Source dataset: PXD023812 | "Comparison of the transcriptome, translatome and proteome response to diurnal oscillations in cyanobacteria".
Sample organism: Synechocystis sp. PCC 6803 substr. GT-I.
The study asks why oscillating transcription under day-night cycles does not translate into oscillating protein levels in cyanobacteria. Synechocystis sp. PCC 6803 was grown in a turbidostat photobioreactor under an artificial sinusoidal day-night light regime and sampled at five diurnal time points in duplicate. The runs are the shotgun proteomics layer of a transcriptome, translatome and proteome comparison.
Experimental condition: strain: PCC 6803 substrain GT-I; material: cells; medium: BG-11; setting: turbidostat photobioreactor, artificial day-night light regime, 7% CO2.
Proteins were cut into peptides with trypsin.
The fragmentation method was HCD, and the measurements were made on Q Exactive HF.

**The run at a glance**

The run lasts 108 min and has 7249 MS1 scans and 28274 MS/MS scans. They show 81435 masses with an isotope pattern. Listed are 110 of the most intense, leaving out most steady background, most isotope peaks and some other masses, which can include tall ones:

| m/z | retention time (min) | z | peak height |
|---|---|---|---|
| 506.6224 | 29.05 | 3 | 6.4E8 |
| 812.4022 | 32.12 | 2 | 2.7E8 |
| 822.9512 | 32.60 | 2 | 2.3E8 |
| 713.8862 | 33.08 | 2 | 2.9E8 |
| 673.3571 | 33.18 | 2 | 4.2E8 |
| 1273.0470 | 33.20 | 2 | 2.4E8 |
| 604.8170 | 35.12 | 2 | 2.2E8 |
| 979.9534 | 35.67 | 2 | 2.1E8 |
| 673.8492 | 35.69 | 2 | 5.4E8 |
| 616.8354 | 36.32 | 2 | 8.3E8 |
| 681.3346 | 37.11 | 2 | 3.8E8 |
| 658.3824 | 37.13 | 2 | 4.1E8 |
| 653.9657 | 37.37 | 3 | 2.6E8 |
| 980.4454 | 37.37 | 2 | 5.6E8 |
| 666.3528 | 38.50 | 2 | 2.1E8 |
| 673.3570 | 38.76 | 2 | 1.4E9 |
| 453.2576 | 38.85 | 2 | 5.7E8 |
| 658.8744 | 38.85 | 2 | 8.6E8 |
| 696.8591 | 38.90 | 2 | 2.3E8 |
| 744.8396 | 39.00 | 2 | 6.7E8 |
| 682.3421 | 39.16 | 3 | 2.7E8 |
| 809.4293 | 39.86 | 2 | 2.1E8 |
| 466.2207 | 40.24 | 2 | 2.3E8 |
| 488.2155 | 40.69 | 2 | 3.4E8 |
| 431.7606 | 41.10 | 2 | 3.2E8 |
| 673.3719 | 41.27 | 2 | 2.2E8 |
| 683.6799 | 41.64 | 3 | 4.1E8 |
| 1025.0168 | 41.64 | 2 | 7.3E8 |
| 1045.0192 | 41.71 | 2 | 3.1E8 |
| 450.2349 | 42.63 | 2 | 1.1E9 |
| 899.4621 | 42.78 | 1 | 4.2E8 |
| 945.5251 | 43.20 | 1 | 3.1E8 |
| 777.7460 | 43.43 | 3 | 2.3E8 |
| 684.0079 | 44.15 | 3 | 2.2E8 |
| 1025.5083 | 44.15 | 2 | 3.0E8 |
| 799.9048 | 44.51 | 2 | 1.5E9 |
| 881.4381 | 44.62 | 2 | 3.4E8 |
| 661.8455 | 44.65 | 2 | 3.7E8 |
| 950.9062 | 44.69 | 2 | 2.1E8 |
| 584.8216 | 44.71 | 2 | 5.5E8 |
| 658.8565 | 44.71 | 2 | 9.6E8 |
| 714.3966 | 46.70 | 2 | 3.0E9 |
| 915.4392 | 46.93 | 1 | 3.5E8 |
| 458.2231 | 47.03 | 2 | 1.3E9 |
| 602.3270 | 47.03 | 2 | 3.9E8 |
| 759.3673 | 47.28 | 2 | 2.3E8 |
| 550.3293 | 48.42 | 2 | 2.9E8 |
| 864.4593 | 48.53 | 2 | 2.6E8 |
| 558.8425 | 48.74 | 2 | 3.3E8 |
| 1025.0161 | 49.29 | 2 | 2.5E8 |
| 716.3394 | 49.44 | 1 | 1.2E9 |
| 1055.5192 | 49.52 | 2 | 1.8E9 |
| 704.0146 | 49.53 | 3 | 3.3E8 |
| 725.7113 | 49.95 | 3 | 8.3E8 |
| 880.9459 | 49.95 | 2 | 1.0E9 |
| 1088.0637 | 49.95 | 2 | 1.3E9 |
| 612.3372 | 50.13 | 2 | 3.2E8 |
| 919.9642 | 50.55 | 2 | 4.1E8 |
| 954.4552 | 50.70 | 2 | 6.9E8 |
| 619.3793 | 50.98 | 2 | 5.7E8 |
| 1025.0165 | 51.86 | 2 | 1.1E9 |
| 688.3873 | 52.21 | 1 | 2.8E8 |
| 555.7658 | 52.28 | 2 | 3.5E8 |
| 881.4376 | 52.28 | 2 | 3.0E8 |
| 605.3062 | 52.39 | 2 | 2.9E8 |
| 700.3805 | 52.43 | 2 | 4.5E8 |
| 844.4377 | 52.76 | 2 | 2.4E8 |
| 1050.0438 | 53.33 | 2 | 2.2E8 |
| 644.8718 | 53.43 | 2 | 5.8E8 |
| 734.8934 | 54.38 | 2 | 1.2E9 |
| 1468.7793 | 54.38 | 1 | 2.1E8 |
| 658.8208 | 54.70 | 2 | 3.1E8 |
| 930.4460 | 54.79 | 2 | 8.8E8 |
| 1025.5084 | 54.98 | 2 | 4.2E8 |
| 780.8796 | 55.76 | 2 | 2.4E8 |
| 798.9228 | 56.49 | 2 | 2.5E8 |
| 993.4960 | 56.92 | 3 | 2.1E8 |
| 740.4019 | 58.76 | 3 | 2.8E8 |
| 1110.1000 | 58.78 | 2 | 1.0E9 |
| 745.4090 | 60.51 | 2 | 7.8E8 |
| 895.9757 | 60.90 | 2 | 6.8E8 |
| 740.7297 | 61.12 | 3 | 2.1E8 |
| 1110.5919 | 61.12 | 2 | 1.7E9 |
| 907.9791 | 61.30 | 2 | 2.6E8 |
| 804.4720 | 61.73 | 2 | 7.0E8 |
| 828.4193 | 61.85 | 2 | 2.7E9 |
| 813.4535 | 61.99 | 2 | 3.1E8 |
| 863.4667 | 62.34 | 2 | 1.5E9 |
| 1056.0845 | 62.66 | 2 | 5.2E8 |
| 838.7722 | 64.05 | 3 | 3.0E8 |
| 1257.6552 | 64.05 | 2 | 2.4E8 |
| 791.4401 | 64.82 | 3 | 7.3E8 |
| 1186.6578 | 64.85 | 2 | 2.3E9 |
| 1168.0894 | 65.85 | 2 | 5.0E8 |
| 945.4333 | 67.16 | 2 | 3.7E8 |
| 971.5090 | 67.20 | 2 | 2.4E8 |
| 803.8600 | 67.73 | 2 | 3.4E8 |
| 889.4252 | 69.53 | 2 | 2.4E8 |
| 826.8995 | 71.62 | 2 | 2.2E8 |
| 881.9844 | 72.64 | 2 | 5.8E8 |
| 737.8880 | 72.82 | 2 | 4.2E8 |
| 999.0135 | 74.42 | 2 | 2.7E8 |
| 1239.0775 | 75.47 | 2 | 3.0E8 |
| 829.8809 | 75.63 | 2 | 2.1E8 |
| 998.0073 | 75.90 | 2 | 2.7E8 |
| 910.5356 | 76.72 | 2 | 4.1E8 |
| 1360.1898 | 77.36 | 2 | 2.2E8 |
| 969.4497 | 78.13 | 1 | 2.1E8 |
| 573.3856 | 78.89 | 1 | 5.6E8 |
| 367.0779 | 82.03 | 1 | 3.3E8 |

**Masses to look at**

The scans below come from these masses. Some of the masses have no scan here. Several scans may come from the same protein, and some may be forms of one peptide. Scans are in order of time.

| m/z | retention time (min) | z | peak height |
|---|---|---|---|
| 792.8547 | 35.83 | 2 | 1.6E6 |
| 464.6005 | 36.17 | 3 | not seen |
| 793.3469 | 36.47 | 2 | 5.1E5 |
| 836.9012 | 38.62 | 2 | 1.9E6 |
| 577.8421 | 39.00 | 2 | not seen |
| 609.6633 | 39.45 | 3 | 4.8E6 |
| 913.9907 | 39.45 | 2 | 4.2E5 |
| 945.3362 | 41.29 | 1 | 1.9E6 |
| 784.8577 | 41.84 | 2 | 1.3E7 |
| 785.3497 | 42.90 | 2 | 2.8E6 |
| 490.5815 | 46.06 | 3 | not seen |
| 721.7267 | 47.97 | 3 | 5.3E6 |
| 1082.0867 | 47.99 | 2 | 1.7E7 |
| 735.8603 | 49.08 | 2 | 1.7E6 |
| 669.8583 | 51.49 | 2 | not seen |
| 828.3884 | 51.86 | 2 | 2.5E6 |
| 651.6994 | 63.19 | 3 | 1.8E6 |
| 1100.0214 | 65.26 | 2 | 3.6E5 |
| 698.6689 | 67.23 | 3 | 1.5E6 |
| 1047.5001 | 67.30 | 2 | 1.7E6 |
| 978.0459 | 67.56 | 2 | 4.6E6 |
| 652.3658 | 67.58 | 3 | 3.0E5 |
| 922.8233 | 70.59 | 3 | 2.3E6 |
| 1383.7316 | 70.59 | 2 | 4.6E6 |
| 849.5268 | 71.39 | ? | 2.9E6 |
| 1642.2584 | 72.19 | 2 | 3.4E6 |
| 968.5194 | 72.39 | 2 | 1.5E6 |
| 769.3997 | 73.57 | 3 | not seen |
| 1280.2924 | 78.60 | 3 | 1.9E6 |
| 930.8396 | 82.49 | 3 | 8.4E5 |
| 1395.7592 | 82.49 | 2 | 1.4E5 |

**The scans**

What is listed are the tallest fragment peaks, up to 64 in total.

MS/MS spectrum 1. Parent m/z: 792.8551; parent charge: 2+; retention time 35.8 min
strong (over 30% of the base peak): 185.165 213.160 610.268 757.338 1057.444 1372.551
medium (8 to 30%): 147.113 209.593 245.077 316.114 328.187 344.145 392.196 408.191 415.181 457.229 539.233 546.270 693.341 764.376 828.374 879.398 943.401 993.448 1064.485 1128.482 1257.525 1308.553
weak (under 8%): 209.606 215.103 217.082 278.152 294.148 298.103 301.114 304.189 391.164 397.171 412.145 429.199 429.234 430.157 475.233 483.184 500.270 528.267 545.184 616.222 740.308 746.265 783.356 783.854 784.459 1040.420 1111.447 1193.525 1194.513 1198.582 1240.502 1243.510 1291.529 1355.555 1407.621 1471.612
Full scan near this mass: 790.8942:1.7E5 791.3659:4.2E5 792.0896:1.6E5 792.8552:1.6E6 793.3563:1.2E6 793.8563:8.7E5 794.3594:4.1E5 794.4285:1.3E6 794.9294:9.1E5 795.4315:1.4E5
Best match: IVDEANDAFAMNM[+15.9949]K 0.95
Peaks accounted for:
ion	m/z
y1	147.113
a2	185.165
b2	213.160
internal-VD	215.103
internal-DE-CO	217.082
internal-DE	245.077
y2	294.148
internal-DEA-H2O	298.103
internal-AND	301.114
internal-DEA	316.114
b3	328.187
internal-VDE	344.145
y3-NH3	391.164
y3	408.191
internal-VDEA	415.181
a4	429.234
internal-DEAN	430.157
b4	457.229
y4-CH4SO	475.233
a5	500.270
b5	528.267
y4	539.233
y5-CH4SO	546.270
y5	610.268
y6-CH4SO	693.341
b7-NH3	740.308
b7	757.338
y7-CH4SO	764.376
precursor-H2O^2+	783.854
b8	828.374
y8-CH4SO	879.398
y8	943.401
y9-CH4SO	993.448
y9-NH3	1040.420
y9	1057.444
y10-CH4SO	1064.485
y10-NH3	1111.447
y10	1128.482
y11-CH4SO	1193.525
y11-NH3	1240.502
y11	1257.525
y12-CH4SO	1308.553
y12	1372.551
y13-CH4SO	1407.621
y13	1471.612

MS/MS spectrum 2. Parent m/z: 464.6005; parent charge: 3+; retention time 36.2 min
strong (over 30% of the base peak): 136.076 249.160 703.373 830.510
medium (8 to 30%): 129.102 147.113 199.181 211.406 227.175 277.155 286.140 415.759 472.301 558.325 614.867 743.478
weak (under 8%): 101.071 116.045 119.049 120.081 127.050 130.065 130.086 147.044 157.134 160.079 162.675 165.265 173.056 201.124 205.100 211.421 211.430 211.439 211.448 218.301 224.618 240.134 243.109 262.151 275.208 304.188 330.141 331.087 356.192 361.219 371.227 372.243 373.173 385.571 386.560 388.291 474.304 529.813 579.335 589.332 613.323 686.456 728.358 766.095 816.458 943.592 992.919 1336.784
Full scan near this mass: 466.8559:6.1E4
Best match: YLGDLSGGQILKK 0.99
Peaks accounted for:
ion	m/z
imm Q	101.071
y1-H2O	129.102
y1-NH3	130.086
imm Y	136.076
y1	147.113
internal-GD	173.056
internal-IL-CO	199.181
internal-LS	201.124
internal-IL	227.175
internal-GGQ	243.109
a2	249.160
y2	275.208
b2	277.155
internal-LGD	286.140
internal-SGGQ	330.141
internal-GGQI	356.192
y7^2+	372.243
internal-GDLS	373.173
y3	388.291
y8^2+	415.759
y9^2+	472.301
y10^2+	529.813
y11^2+	558.325
y12^2+	614.867
y6	686.456
y7	743.478
y8	830.510
y9	943.592

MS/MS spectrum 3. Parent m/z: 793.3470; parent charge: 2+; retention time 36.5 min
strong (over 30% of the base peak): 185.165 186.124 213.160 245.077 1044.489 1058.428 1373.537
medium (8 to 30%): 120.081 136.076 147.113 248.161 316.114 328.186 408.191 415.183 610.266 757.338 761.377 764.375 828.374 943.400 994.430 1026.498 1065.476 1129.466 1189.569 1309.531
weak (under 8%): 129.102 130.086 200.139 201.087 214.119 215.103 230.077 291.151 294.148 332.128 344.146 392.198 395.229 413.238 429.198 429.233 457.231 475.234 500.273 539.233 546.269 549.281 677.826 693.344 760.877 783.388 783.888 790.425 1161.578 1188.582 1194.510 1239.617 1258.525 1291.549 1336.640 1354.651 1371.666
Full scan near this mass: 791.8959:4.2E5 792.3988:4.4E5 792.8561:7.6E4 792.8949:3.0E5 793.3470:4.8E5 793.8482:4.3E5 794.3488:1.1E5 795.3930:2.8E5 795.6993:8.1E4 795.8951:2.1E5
Relative to scan 1, the neutral mass is about 0.98 Da heavier. Recurring here: that scan's b3, b4, y1, y2, y3, y4, y5 and y8. Shifted by that mass: that scan's y9 to 1058.428, y10 to 1129.466, y12 to 1373.537.
Best match: IVDEAN[+0.9840]DAFAMNM[+15.9949]K 0.85 / IVDEAN[+0.9840]DAFAM[+15.9949]NMK 0.15
Peaks accounted for, taking the likeliest candidate:
ion	m/z
imm F	120.081
y1-H2O	129.102
y1-NH3	130.086
y1	147.113
a2	185.165
internal-EA	201.087
b2	213.160
internal-VD	215.103
internal-DE	245.077
y2	294.148
internal-DEA	316.114
b3	328.186
internal-VDE	344.146
y3	408.191
internal-VDEA	415.183
a4	429.233
b4	457.231
y4-CH4SO	475.234
y4	539.233
y5-CH4SO	546.269
y5	610.266
y6-CH4SO	693.344
y6	757.338
y7-CH4SO	764.375
y7	828.374
y8	943.400
y9-CH4SO	994.430
y9	1058.428
y10	1129.466
y11-CH4SO	1194.510
y12-CH4SO	1309.531
y12	1373.537

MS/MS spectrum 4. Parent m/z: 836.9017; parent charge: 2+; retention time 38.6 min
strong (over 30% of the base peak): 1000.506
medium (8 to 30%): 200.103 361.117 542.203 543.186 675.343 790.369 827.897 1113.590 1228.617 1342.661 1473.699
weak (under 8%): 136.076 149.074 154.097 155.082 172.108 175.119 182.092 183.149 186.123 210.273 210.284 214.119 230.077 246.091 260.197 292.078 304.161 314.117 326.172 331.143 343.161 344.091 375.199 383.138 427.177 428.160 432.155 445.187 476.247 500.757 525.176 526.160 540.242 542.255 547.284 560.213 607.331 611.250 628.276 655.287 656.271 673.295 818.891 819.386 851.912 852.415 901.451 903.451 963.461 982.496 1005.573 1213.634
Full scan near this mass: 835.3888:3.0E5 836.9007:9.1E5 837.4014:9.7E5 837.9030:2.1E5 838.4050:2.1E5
Best match: QAMNDLPIDQATAER 0.99
Peaks accounted for:
ion	m/z
a2	172.108
y1	175.119
b2-H2O	182.092
b2	200.103
internal-ND	230.077
internal-MN	246.091
y2	304.161
b3-NH3	314.117
internal-DLP	326.172
b3	331.143
internal-NDL	343.161
internal-MND	361.117
y3	375.199
b4-H2O	427.177
b4-NH3	428.160
internal-AMND	432.155
b4	445.187
y4	476.247
y9^2+	500.757
b5-H2O	542.203
b5-NH3	543.186
y5	547.284
b5	560.213
b6-H2O	655.287
b6-NH3	656.271
b6	673.295
y6	675.343
y7	790.369
precursor-H2O^2+	827.897
y8	903.451
y9-H2O	982.496
y9	1000.506
y10	1113.590
y11	1228.617
y12	1342.661
y13	1473.699

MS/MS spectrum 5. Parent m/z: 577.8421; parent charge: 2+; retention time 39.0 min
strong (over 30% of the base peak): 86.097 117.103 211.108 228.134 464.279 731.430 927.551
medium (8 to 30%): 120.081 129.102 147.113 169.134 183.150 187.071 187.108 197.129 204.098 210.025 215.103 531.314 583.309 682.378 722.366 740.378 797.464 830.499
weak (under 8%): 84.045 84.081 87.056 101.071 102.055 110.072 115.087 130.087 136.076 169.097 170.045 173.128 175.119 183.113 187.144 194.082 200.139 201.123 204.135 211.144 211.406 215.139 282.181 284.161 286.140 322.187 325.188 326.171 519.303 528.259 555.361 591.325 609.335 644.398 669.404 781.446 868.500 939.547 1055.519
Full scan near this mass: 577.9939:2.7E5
Best match: VQPVSLGEVVK 0.99
Peaks accounted for:
ion	m/z
imm E-H2O	84.045
imm K-NH3	84.081
imm L/I	86.097
imm Q	101.071
imm E	102.055
y1-H2O	129.102
y1-NH3	130.087
y1	147.113
internal-VS-H2O	169.097
internal-PV-CO	169.134
internal-SL-CO	173.128
internal-SL-H2O	183.113
internal-GE	187.071
internal-VS	187.108
internal-PV	197.129
a2	200.139
internal-SL	201.123
b2-NH3	211.108
b2	228.134
internal-PVS	284.161
internal-GEV	286.140
b3	325.188
y9^2+	464.279
y10-H2O^2+	519.303
y5	531.314
internal-PVSLGE	583.309
y6	644.398
y7	731.430
y8	830.499
y9	927.551

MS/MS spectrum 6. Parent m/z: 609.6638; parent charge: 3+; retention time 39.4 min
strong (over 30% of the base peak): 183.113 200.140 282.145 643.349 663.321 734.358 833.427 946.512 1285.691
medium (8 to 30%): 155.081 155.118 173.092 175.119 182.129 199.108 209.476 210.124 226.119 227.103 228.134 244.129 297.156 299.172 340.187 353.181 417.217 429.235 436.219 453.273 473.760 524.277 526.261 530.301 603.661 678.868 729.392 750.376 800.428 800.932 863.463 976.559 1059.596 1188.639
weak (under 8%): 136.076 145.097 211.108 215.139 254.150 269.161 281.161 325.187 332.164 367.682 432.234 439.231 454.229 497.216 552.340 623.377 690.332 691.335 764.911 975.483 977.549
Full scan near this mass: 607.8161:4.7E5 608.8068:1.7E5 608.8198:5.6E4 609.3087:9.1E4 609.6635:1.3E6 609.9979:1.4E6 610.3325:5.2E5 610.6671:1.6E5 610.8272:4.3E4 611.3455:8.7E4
Best match: QVAATAPELLVAHSYTR 0.99
Peaks accounted for:
ion	m/z
imm Y	136.076
internal-AT-CO	145.097
internal-AT-H2O	155.081
internal-AT	173.092
y1	175.119
internal-PE-CO	199.108
a2	200.140
b2-H2O	210.124
b2-NH3	211.108
internal-AAT-H2O	226.119
internal-PE	227.103
b2	228.134
internal-AAT	244.129
b3-H2O	281.161
b3-NH3	282.145
b3	299.172
y5^2+	332.164
internal-PEL	340.187
b4-NH3	353.181
y6^2+	367.682
y7^2+	417.217
y3	439.231
internal-PELL	453.273
b5-NH3	454.229
y8^2+	473.760
y4	526.261
y9^2+	530.301
internal-PELLV	552.340
precursor-H2O^3+	603.661
internal-PELLVA	623.377
y11^2+	643.349
y5	663.321
y12^2+	678.868
y13^2+	729.392
y6	734.358
b8-H2O	750.376
y14^2+	764.911
y15^2+	800.428
y15^2+ 13C	800.932
y7	833.427
b9-H2O	863.463
y8	946.512
y9	1059.596
y10	1188.639
y11	1285.691

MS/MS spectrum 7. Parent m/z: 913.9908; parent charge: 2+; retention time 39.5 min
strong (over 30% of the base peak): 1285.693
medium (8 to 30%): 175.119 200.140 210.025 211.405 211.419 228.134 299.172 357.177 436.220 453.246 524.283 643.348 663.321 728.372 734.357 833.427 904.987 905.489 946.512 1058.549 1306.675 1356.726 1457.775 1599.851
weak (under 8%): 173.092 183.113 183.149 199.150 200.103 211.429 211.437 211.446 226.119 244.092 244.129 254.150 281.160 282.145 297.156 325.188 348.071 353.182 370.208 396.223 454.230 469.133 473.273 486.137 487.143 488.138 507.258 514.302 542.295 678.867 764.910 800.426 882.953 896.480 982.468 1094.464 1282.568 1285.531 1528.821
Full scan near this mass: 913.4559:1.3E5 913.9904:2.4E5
Same neutral mass as scan 6, at another charge and at about the same time. Recurring here: scan 6's y6, y7, y8, y11, y11^2+, y12^2+, y14^2+ and y15^2+.
Best match: QVAATAPELLVAHSYTR 0.99
Peaks accounted for:
ion	m/z
internal-AT	173.092
y1	175.119
a2	200.140
internal-AAT-H2O	226.119
b2	228.134
internal-AAT	244.129
b3-H2O	281.160
b3-NH3	282.145
b3	299.172
b4-NH3	353.182
b4	370.208
b5-H2O	453.246
b5-NH3	454.230
a6	514.302
b6-H2O	524.283
b6	542.295
y11^2+	643.348
y5	663.321
y12^2+	678.867
y6	734.357
y14^2+	764.910
y15^2+	800.426
y7	833.427
precursor-H2O^2+	904.987
y8	946.512
y11	1285.693
y12	1356.726
y13	1457.775
y14	1528.821
y15	1599.851

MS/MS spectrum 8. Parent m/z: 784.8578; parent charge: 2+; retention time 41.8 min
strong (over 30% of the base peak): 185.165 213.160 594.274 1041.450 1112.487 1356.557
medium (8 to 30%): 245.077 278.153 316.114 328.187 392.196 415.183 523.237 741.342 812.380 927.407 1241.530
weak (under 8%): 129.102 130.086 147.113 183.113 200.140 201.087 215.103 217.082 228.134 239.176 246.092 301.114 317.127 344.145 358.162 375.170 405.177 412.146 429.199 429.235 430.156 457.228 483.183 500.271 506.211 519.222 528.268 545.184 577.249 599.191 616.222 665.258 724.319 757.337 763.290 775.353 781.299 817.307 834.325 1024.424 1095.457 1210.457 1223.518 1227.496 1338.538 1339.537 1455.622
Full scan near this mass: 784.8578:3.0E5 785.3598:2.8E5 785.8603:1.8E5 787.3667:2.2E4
Against scan 1, the neutral mass is about 15.99 Da lighter. Shared peaks include scan 1's b2, b3, b4, b5, b7 and y1. Shifted by that mass: that scan's y2 to 278.153, y3 to 392.196, y4 to 523.237, y5 to 594.274, y8 to 927.407.
Best match: IVDEANDAFAMNMK 0.99
Peaks accounted for:
ion	m/z
y1-H2O	129.102
y1-NH3	130.086
y1	147.113
a2	185.165
internal-EA	201.087
b2	213.160
internal-VD	215.103
internal-DE-CO	217.082
internal-DE	245.077
internal-MN	246.092
y2	278.153
internal-AND	301.114
internal-DEA	316.114
internal-AMN	317.127
b3	328.187
internal-VDE	344.145
y3-NH3	375.170
y3	392.196
internal-DAFA	405.177
internal-VDEA	415.183
a4	429.235
internal-DEAN	430.156
b4	457.228
a5	500.271
y4-NH3	506.211
y4	523.237
b5	528.268
y5-NH3	577.249
y5	594.274
y6-NH3	724.319
y6	741.342
b7	757.337
y7	812.380
y8	927.407
y9-NH3	1024.424
y9	1041.450
y10-NH3	1095.457
y10	1112.487
y11-H2O	1223.518
y11	1241.530
y12-H2O	1338.538
y12-NH3	1339.537
y12	1356.557
y13	1455.622

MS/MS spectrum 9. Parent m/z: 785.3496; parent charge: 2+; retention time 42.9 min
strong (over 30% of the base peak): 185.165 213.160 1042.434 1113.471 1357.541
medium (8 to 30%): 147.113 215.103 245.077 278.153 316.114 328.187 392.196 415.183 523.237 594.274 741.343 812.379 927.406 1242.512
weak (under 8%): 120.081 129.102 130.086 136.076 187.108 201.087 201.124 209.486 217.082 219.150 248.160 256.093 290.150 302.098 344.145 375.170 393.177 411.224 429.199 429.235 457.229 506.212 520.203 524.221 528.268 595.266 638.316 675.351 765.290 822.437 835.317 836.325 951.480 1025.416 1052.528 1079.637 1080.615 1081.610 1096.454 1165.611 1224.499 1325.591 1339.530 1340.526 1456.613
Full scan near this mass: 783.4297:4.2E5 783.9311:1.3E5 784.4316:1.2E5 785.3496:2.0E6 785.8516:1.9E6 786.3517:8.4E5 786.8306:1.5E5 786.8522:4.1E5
Against scan 8, the neutral mass is about 0.98 Da heavier. The peaks in common include that scan's y1, y2, y3, y4, y5, y6, y7 and y8. Shifted by that mass: scan 8's y9 to 1042.434, y10 to 1113.471, y11 to 1242.512, y12 to 1357.541, y13 to 1456.613.
Best match: IVDEAN[+0.9840]DAFAMNMK 0.99
Peaks accounted for:
ion	m/z
imm F	120.081
y1-H2O	129.102
y1-NH3	130.086
y1	147.113
a2	185.165
internal-VD-CO	187.108
internal-EA	201.087
b2	213.160
internal-VD	215.103
internal-DE-CO	217.082
internal-DE	245.077
y2	278.153
internal-AFA	290.150
internal-AN[+0.9840]D	302.098
internal-DEA	316.114
b3	328.187
internal-VDE	344.145
y3-NH3	375.170
y3	392.196
internal-VDEA	415.183
a4	429.235
b4	457.229
y4-NH3	506.212
y4	523.237
b5	528.268
y5	594.274
y6	741.343
y7	812.379
y8	927.406
y9-NH3	1025.416
y9	1042.434
y10	1113.471
y11-H2O	1224.499
y11	1242.512
y12-H2O	1339.530
y12-H2O 13C	1340.526
y12	1357.541
y13	1456.613

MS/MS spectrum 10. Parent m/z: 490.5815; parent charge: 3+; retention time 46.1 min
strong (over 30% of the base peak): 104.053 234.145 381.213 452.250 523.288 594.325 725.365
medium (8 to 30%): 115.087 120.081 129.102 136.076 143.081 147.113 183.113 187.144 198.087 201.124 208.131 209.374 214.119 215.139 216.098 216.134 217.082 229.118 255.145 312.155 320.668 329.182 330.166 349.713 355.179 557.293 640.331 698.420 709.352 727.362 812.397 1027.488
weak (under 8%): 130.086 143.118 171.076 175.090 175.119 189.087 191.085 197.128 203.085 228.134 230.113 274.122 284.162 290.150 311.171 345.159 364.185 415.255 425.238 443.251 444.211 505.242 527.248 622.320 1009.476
Best match: LDTINTSMAAAFSK 0.99
Peaks accounted for:
ion	m/z
imm M	104.053
internal-AA-CO	115.087
imm F	120.081
y1-H2O	129.102
y1-NH3	130.086
internal-AA	143.081
y1	147.113
internal-TS-H2O	171.076
internal-MA-CO	175.090
internal-TI-CO	187.144
internal-TS	189.087
internal-TI-H2O	197.128
internal-NT-H2O	198.087
a2	201.124
internal-MA	203.085
internal-AAA	214.119
internal-TI	215.139
internal-NT	216.098
y2-H2O	216.134
internal-DT	217.082
internal-IN	228.134
b2	229.118
y2	234.145
internal-MAA	274.122
internal-AAF	290.150
internal-TIN-H2O	311.171
b3-H2O	312.155
internal-TIN	329.182
b3	330.166
internal-MAAA	345.159
y3-NH3	364.185
y3	381.213
a4	415.255
b4-H2O	425.238
b4	443.251
internal-DTIN	444.211
y4	452.250
y10-H2O^2+	505.242
y5	523.288
b5	557.293
y6	594.325
b6-H2O	640.331
y7	725.365
b7-H2O	727.362
y8	812.397
y10-H2O	1009.476
y10	1027.488

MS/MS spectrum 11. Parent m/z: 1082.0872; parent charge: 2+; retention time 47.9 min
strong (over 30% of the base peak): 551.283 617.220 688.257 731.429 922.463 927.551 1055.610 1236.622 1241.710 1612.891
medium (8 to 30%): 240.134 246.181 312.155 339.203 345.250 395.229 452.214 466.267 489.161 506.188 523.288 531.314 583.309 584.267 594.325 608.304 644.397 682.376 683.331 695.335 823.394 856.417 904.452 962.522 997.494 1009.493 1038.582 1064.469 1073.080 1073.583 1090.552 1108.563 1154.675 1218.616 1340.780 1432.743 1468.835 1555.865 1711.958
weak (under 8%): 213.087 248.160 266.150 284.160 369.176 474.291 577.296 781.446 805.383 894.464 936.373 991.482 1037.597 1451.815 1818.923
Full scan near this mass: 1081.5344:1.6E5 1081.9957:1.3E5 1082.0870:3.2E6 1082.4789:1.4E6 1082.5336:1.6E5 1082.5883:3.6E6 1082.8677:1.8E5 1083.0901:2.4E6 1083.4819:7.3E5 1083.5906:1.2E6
Against scan 5, the neutral mass is about 1008.49 Da heavier. Shared peaks include scan 5's y5, y6, y7 and y9. Moved by the same mass: scan 5's b2 to 1236.622 (b12 here).
Best match: [-17.0265]-QKPDVGSQVSVQPVSLGEVVK 0.99
Peaks accounted for:
ion	m/z
internal-PD	213.087
b2	240.134
y2	246.181
internal-PVS-H2O	266.150
internal-PVS	284.160
internal-PDV	312.155
y3	345.250
internal-PDVG	369.176
b4	452.214
y4	474.291
a5	523.288
y5	531.314
b5	551.283
internal-PVSLGE	583.309
internal-PDVGSQ	584.267
b6	608.304
y6	644.397
b7	695.335
y7	731.429
b8-H2O	805.383
b8	823.394
a9	894.464
b9-H2O	904.452
b9	922.463
y9	927.551
y19^2+	962.522
b10-H2O	991.482
b10	1009.493
y10-H2O	1037.597
y10-NH3	1038.582
y10	1055.610
precursor-H2O^2+	1073.080
precursor-NH3^2+	1073.583
b11-H2O	1090.552
b11	1108.563
y11	1154.675
b12-H2O	1218.616
b12	1236.622
y12	1241.710
y13	1340.780
b14	1432.743
y14-NH3	1451.815
y14	1468.835
y15	1555.865
y16	1612.891
y17	1711.958
b18	1818.923

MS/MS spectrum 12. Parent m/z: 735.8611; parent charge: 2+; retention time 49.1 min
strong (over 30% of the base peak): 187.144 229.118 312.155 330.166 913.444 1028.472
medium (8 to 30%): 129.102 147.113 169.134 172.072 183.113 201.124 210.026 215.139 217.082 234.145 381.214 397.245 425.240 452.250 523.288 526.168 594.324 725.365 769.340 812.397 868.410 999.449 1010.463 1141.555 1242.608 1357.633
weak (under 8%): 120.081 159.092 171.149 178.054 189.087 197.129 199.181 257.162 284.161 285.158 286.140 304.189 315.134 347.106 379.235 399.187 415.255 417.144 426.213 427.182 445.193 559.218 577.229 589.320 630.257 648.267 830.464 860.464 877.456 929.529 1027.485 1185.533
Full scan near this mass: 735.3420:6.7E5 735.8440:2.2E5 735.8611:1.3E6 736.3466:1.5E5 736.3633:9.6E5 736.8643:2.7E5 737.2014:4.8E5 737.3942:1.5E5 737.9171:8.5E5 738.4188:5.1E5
Compared with scan 10, this peptide measures about 0.98 Da heavier. The peaks in common include that scan's y1, y2, y3, y4, y5, y6, y7 and y8. Moved by the same mass: scan 10's y10 to 1028.472.
Best match: LDTIN[+0.9840]TSMAAAFSK 0.99
Peaks accounted for:
ion	m/z
imm F	120.081
y1-H2O	129.102
y1	147.113
internal-TI-CO	187.144
internal-TS	189.087
internal-TI-H2O	197.129
a2	201.124
internal-TI	215.139
internal-DT	217.082
b2	229.118
y2	234.145
b3-H2O	312.155
b3	330.166
y3	381.214
b4-H2O	425.240
internal-DTIN[+0.9840]	445.193
y4	452.250
y5	523.288
y6	594.324
y7	725.365
y8	812.397
y9	913.444
y10-H2O	1010.463
y10	1028.472
y11	1141.555
y12	1242.608
y13	1357.633

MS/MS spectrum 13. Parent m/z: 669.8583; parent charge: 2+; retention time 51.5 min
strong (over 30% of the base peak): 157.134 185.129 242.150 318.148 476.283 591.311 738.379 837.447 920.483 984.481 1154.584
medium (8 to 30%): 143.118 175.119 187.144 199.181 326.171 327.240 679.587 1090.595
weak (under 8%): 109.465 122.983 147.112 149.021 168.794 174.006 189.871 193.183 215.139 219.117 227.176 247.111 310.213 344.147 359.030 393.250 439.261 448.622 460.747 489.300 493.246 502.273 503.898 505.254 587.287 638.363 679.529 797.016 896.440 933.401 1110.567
Best match: AIGIM[+15.9949]VFN[+0.9840]SLTR 0.99
Peaks accounted for:
ion	m/z
a2	157.134
y1	175.119
b2	185.129
internal-LT-CO	187.144
internal-LT	215.139
internal-M[+15.9949]V-CO	219.117
b3	242.150
internal-M[+15.9949]V	247.111
internal-GIM[+15.9949]	318.148
y4	476.283
b5	502.273
y5	591.311
y6	738.379
y7	837.447
y8-CH4SO	920.483
y8	984.481
y10-CH4SO	1090.595
y10	1154.584

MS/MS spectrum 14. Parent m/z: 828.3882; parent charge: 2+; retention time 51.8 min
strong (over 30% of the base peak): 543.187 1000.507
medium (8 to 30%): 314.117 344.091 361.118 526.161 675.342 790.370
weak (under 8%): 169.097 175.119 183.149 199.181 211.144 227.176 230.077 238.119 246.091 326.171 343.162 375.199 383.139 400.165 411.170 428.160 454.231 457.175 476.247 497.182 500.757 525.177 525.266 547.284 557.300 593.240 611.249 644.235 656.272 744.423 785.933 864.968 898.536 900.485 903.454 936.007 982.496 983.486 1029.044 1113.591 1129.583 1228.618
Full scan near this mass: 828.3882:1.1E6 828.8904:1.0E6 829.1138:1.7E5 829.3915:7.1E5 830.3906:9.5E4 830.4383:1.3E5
Relative to scan 4, the neutral mass is about 17.03 Da lighter. Recurring here: scan 4's y5, y6, y7, y8, y9, y9^2+, y10 and y11. Shifted by that mass: that scan's b3 to 314.117, b4 to 428.160, b5 to 543.187, b6 to 656.272.
Best match: [-17.0265]-QAMNDLPIDQATAER 0.99
Peaks accounted for:
ion	m/z
y1	175.119
internal-LP-CO	183.149
internal-LP	211.144
internal-ND	230.077
internal-MN	246.091
b3	314.117
internal-DLP	326.171
internal-NDL	343.162
internal-MND	361.118
y3	375.199
a4	400.165
b4	428.160
internal-PIDQ	454.231
y4	476.247
y9^2+	500.757
b5-H2O	525.177
internal-PIDQA	525.266
b5-NH3	526.161
b5	543.187
y5	547.284
y10^2+	557.300
b6	656.272
y6	675.342
y7	790.370
y8	903.454
y9-H2O	982.496
y9-NH3	983.486
y9	1000.507
y10	1113.591
y11	1228.618

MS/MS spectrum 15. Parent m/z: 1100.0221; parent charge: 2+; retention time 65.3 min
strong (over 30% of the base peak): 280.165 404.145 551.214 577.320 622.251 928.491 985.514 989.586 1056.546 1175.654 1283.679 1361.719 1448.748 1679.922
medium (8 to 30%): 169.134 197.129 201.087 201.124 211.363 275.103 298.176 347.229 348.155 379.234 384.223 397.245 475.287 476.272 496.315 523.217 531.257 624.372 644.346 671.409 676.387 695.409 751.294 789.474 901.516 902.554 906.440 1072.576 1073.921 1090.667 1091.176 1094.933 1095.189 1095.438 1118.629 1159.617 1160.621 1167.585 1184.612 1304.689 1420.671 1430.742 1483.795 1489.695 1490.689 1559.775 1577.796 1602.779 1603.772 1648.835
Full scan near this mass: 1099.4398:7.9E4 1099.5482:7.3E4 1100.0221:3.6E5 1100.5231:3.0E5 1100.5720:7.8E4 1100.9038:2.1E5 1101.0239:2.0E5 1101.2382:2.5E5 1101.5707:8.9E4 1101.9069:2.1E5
Best match: [-17.0265]-QYEFAESGEGESLLVTESLK 0.99
Peaks accounted for:
ion	m/z
internal-AE	201.087
internal-SL	201.124
b2	275.103
y3	347.229
internal-EFA	348.155
b3	404.145
y4	476.272
a4	523.217
b4	551.214
y5	577.320
b5	622.251
y6	676.387
b6	751.294
y7	789.474
y8	902.554
y9	989.586
y10	1118.629
y11	1175.654
y12	1304.689
y13	1361.719
y14-H2O	1430.742
y14	1448.748
y15-H2O	1559.775
y15	1577.796
y16	1648.835

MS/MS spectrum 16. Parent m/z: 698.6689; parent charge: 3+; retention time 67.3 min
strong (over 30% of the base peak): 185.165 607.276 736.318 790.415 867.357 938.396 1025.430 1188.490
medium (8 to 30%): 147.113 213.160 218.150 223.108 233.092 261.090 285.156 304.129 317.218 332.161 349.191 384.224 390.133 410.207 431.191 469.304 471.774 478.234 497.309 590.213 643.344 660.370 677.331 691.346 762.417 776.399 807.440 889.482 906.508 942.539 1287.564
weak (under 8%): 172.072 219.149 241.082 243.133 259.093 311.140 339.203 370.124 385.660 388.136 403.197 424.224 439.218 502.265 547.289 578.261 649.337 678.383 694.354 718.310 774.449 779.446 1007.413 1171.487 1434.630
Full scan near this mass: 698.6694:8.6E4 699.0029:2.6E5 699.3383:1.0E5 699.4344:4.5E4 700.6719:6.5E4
Best match: LVGNLYFVYSAMEEEMAK 0.99
Peaks accounted for:
ion	m/z
y1	147.113
internal-GN	172.072
a2	185.165
b2	213.160
y2	218.150
internal-EE-H2O	241.082
internal-EE	259.093
internal-ME	261.090
internal-GNL	285.156
internal-YF	311.140
y3-NH3	332.161
y3	349.191
internal-EEE-H2O	370.124
b4	384.224
internal-EEE	388.136
internal-MEE	390.133
internal-YFV	410.207
internal-LYF	424.224
y4	478.234
b5	497.309
y5	607.276
b6-NH3	643.344
b6	660.370
y6-H2O	718.310
y6	736.318
a7	779.446
b7-NH3	790.415
b7	807.440
y7	867.357
b8-NH3	889.482
b8	906.508
y8	938.396
y9-H2O	1007.413
y9	1025.430
y10	1188.490
y11	1287.564
y12	1434.630

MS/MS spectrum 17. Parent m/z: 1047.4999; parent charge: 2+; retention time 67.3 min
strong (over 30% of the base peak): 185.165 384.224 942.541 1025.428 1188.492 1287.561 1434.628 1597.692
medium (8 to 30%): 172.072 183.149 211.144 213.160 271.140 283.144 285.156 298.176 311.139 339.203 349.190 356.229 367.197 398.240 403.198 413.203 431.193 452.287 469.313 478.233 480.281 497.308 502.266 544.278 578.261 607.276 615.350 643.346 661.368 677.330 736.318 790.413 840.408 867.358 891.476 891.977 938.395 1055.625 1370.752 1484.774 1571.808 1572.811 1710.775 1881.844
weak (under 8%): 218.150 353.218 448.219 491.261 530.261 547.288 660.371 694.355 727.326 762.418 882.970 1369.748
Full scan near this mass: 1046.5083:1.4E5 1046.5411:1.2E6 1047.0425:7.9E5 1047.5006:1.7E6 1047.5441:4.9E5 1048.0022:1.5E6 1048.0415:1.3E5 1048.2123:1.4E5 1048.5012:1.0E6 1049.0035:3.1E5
The same neutral mass as scan 16, in a different charge state and at about the same time. The peaks in common include that scan's y5, y6, y7, y8, y9, y10, y11 and y12.
Best match: LVGNLYFVYSAMEEEMAK 0.99
Peaks accounted for:
ion	m/z
internal-GN	172.072
a2	185.165
b2	213.160
y2	218.150
internal-VGN	271.140
internal-YF-CO	283.144
internal-GNL	285.156
internal-YF	311.139
y3	349.190
a4	356.229
b4-NH3	367.197
b4	384.224
internal-GNLY	448.219
a5	469.313
y4	478.233
b5-NH3	480.281
b5	497.308
y5	607.276
b6-NH3	643.346
b6	660.371
y6	736.318
b7-NH3	790.413
y7	867.358
y8	938.395
y9	1025.428
y10	1188.492
y11	1287.561
y12	1434.628
y13	1597.692
y14	1710.775
y16	1881.844

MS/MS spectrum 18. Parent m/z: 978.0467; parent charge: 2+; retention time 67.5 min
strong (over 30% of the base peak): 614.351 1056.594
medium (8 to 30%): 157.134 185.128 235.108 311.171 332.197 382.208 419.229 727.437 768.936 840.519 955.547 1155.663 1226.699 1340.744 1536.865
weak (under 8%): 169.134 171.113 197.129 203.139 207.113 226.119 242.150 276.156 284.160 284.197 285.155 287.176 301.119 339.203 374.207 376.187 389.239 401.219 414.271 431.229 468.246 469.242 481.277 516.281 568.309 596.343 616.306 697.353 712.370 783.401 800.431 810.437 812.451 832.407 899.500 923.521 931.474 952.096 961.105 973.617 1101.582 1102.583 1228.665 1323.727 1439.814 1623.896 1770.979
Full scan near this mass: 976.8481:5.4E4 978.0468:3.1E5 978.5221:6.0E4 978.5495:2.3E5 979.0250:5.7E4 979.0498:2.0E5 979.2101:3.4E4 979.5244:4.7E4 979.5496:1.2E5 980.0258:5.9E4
Best match: AIFSPVNAVTDIIPQLEK 0.99
Peaks accounted for:
ion	m/z
a2	157.134
internal-PV-CO	169.134
internal-AV	171.113
b2	185.128
internal-PV	197.129
internal-FS-CO	207.113
internal-PQ	226.119
internal-FS	235.108
internal-QL	242.150
y2	276.156
internal-SPV	284.160
internal-VNA	285.155
internal-PVN	311.171
b3	332.197
internal-IPQ	339.203
internal-PVNA	382.208
y3	389.239
b4-H2O	401.219
b4	419.229
internal-FSPV	431.229
internal-PQLE	468.246
internal-PVNAV	481.277
b5	516.281
y5-H2O	596.343
y5	614.351
b7-NH3	712.370
y6	727.437
y14^2+	768.936
b8-NH3	783.401
b8	800.431
y15^2+	812.451
y7	840.519
b9	899.500
y8	955.547
y9	1056.594
y10	1155.663
y11	1226.699
b12	1228.665
b13-H2O	1323.727
y12	1340.744
y13	1439.814
y14	1536.865
y15	1623.896
y16	1770.979

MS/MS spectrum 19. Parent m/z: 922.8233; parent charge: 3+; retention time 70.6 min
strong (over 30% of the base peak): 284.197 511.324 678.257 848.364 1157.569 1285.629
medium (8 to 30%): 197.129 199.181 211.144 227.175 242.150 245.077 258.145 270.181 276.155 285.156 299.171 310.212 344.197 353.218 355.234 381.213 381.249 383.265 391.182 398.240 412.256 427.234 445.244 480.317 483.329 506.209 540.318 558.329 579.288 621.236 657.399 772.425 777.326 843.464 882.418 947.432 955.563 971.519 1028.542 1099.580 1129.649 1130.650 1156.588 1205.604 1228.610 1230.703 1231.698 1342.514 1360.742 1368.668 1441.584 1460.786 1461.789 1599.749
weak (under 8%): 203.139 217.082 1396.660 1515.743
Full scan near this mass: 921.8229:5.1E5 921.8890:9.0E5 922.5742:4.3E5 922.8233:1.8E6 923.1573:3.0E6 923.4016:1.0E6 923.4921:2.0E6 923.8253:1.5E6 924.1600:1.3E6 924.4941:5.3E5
Best match: ILQGVPVFTIVDAQGAPLVAVGN[+0.9840]DN[+0.9840]EK 0.99
Peaks accounted for:
ion	m/z
internal-VP	197.129
a2	199.181
internal-PL	211.144
internal-N[+0.9840]E-CO	217.082
b2	227.175
internal-LQ	242.150
internal-N[+0.9840]E	245.077
y2-H2O	258.145
internal-VAV	270.181
y2	276.155
internal-LVA	284.197
internal-QGV	285.156
internal-LQG	299.171
internal-PLV	310.212
internal-PVF	344.197
internal-GVPV	353.218
b3	355.234
internal-APLV	381.249
internal-LVAV	383.265
y3	391.182
internal-LQGV	398.240
b4	412.256
internal-PVFT	445.244
internal-PLVAV	480.317
a5	483.329
y4	506.209
b5	511.324
internal-PVFTI	558.329
y11^2+	579.288
y5	621.236
internal-PVFTIV	657.399
y6	678.257
y7	777.326
y8	848.364
y9	947.432
b9	955.563
y11	1157.569
y12	1228.610
y13	1285.629
y14-NH3	1396.660
y16	1599.749

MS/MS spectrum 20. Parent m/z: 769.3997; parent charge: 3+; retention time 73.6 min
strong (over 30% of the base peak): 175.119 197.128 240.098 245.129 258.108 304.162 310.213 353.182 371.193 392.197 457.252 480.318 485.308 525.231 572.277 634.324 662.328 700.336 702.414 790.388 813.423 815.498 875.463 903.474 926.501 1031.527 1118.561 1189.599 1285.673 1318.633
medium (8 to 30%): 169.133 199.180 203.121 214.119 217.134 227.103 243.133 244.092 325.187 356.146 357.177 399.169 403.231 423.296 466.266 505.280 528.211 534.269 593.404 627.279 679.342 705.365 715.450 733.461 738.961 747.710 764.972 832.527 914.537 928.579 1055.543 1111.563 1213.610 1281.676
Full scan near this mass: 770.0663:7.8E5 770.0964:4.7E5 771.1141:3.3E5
Best match: EQIIPFFLEASQIQQMVER 0.99
Peaks accounted for:
ion	m/z
y1	175.119
b2-H2O	240.098
b2	258.108
y2	304.162
b3-H2O	353.182
b3	371.193
internal-PFF	392.197
y3	403.231
b4-H2O	466.266
internal-IPFF	505.280
y4	534.269
internal-PFFLE	634.324
y5	662.328
internal-PFFLEA	705.365
y6	790.388
b7	875.463
y7	903.474
y8	1031.527
y9	1118.561
y10	1189.599
y11	1318.633

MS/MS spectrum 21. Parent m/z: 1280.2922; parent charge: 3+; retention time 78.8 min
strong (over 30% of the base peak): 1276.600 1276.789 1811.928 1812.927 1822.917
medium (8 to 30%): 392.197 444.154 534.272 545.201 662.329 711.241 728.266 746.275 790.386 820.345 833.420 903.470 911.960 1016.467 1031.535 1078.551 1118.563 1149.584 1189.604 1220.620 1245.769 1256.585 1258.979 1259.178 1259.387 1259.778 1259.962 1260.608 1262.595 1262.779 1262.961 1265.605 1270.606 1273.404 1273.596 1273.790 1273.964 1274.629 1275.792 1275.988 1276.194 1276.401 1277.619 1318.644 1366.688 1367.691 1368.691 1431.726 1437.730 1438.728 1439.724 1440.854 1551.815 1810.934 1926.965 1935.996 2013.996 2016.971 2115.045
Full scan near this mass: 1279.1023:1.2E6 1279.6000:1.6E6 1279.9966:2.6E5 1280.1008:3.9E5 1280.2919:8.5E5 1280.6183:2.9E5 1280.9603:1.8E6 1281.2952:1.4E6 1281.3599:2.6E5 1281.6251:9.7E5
Compared with scan 20, the neutral mass is about 1532.68 Da heavier. Recurring here: scan 20's y4, y5, y6, y7, y8, y9, y10 and y11.
Best match: GGEDQGYLTIQQENEQIIPFFLEASQIQQMVER 0.90
Peaks accounted for:
ion	m/z
internal-PFF	392.197
y4	534.272
y5	662.329
y6	790.386
b8	820.345
y7	903.470
y15^2+	911.960
b10-H2O	1016.467
y8	1031.535
y9	1118.563
y10	1189.604
precursor-NH3^3+	1274.629
y11	1318.644
y12	1431.726
y15	1822.917
y16	1935.996
b18	2016.971

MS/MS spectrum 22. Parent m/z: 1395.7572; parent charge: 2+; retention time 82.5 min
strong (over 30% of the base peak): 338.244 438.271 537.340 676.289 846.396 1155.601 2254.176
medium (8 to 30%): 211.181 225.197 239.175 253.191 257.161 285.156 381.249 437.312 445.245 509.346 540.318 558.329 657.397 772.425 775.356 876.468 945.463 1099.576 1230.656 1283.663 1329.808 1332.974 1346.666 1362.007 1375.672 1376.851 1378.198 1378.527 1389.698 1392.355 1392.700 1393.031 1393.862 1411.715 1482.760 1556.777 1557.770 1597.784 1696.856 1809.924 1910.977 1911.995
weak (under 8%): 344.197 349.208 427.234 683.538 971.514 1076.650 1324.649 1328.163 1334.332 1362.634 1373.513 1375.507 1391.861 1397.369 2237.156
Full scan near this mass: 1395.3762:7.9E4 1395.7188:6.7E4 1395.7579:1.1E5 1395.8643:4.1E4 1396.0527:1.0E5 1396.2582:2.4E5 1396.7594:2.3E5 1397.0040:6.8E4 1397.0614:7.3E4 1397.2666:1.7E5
Best match: [+26.0157]-ILQGVPVFTIVDAQGAPLVAVGNDNEK 0.90
Peaks accounted for:
ion	m/z
a2	225.197
b2	253.191
internal-QGV	285.156
internal-PVF	344.197
b3	381.249
b4	438.271
internal-PVFT	445.245
a5	509.346
b5	537.340
internal-PVFTI	558.329
internal-PVFTIV	657.397
y6	676.289
y7	775.356
y8	846.396
y9	945.463
b10-H2O	1076.650
y11	1155.601
y13	1283.663
y14	1411.715
y15	1482.760
y16	1597.784
y17	1696.856
y18	1809.924
y19	1910.977
y19 13C	1911.995
y22-NH3	2237.156
y22	2254.176

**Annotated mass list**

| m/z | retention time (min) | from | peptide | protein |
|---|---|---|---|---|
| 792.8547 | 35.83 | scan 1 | IVDEANDAFAMNM[+15.9949]K | pbsA1 |
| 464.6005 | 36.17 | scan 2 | YLGDLSGGQILKK | pbsA1 |
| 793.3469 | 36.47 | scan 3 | IVDEAN[+0.9840]DAFAMNM[+15.9949]K (site uncertain) | pbsA1 |
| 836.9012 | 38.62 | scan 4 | QAMNDLPIDQATAER | pbsA1 |
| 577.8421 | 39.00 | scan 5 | VQPVSLGEVVK | Slr0924 protein (Q55386) |
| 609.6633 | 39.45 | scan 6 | QVAATAPELLVAHSYTR | pbsA1 |
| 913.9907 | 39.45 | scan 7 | QVAATAPELLVAHSYTR | pbsA1 |
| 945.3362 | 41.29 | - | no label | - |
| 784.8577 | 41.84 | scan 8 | IVDEANDAFAMNMK | pbsA1 |
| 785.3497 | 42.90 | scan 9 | IVDEAN[+0.9840]DAFAMNMK | pbsA1 |
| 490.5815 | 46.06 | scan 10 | LDTINTSMAAAFSK | rpsT |
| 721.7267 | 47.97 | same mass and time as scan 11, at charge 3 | [-17.0265]-QKPDVGSQVSVQPVSLGEVVK | Slr0924 protein (Q55386) |
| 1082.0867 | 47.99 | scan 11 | [-17.0265]-QKPDVGSQVSVQPVSLGEVVK | Slr0924 protein (Q55386) |
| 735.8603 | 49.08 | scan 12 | LDTIN[+0.9840]TSMAAAFSK | rpsT |
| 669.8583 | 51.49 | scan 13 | AIGIM[+15.9949]VFN[+0.9840]SLTR | pbsA1 |
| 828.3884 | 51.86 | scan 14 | [-17.0265]-QAMNDLPIDQATAER | pbsA1 |
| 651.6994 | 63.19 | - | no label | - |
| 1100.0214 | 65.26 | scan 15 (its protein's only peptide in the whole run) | [-17.0265]-QYEFAESGEGESLLVTESLK | Sll1563 protein (P74273) (rests on one peptide) |
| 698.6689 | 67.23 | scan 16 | LVGNLYFVYSAMEEEMAK | pbsA1 |
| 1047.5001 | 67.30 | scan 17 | LVGNLYFVYSAMEEEMAK | pbsA1 |
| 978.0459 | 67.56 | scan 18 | AIFSPVNAVTDIIPQLEK | glcD |
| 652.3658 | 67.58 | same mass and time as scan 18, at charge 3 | AIFSPVNAVTDIIPQLEK | glcD |
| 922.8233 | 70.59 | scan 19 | ILQGVPVFTIVDAQGAPLVAVGN[+0.9840]DN[+0.9840]EK | Slr0924 protein (Q55386) |
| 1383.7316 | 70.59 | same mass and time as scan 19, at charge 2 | ILQGVPVFTIVDAQGAPLVAVGN[+0.9840]DN[+0.9840]EK | Slr0924 protein (Q55386) |
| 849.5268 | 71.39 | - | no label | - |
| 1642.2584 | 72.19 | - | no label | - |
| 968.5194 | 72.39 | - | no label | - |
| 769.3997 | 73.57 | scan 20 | EQIIPFFLEASQIQQMVER | Slr0924 protein (Q55386) |
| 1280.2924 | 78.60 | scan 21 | GGEDQGYLTIQQENEQIIPFFLEASQIQQMVER | Slr0924 protein (Q55386) |
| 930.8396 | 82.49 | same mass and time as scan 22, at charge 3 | [+26.0157]-ILQGVPVFTIVDAQGAPLVAVGNDNEK | Slr0924 protein (Q55386) |
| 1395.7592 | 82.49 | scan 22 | [+26.0157]-ILQGVPVFTIVDAQGAPLVAVGNDNEK | Slr0924 protein (Q55386) |

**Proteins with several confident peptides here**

- Scans 1, 2, 3, 4, 6, 7, 8, 9, 13, 14, 16 and 17: 6 peptides of Heme oxygenase 1 (pbsA1, P72849). These scans cover residues 42-59, 111-140, 173-201 and 213-224 of its 240 residues.
- Scans 5, 11, 19, 20, 21 and 22: 5 peptides of Slr0924 protein (slr0924, Q55386). These scans cover residues 84-110, 131-151 and 196-228 of its 286 residues.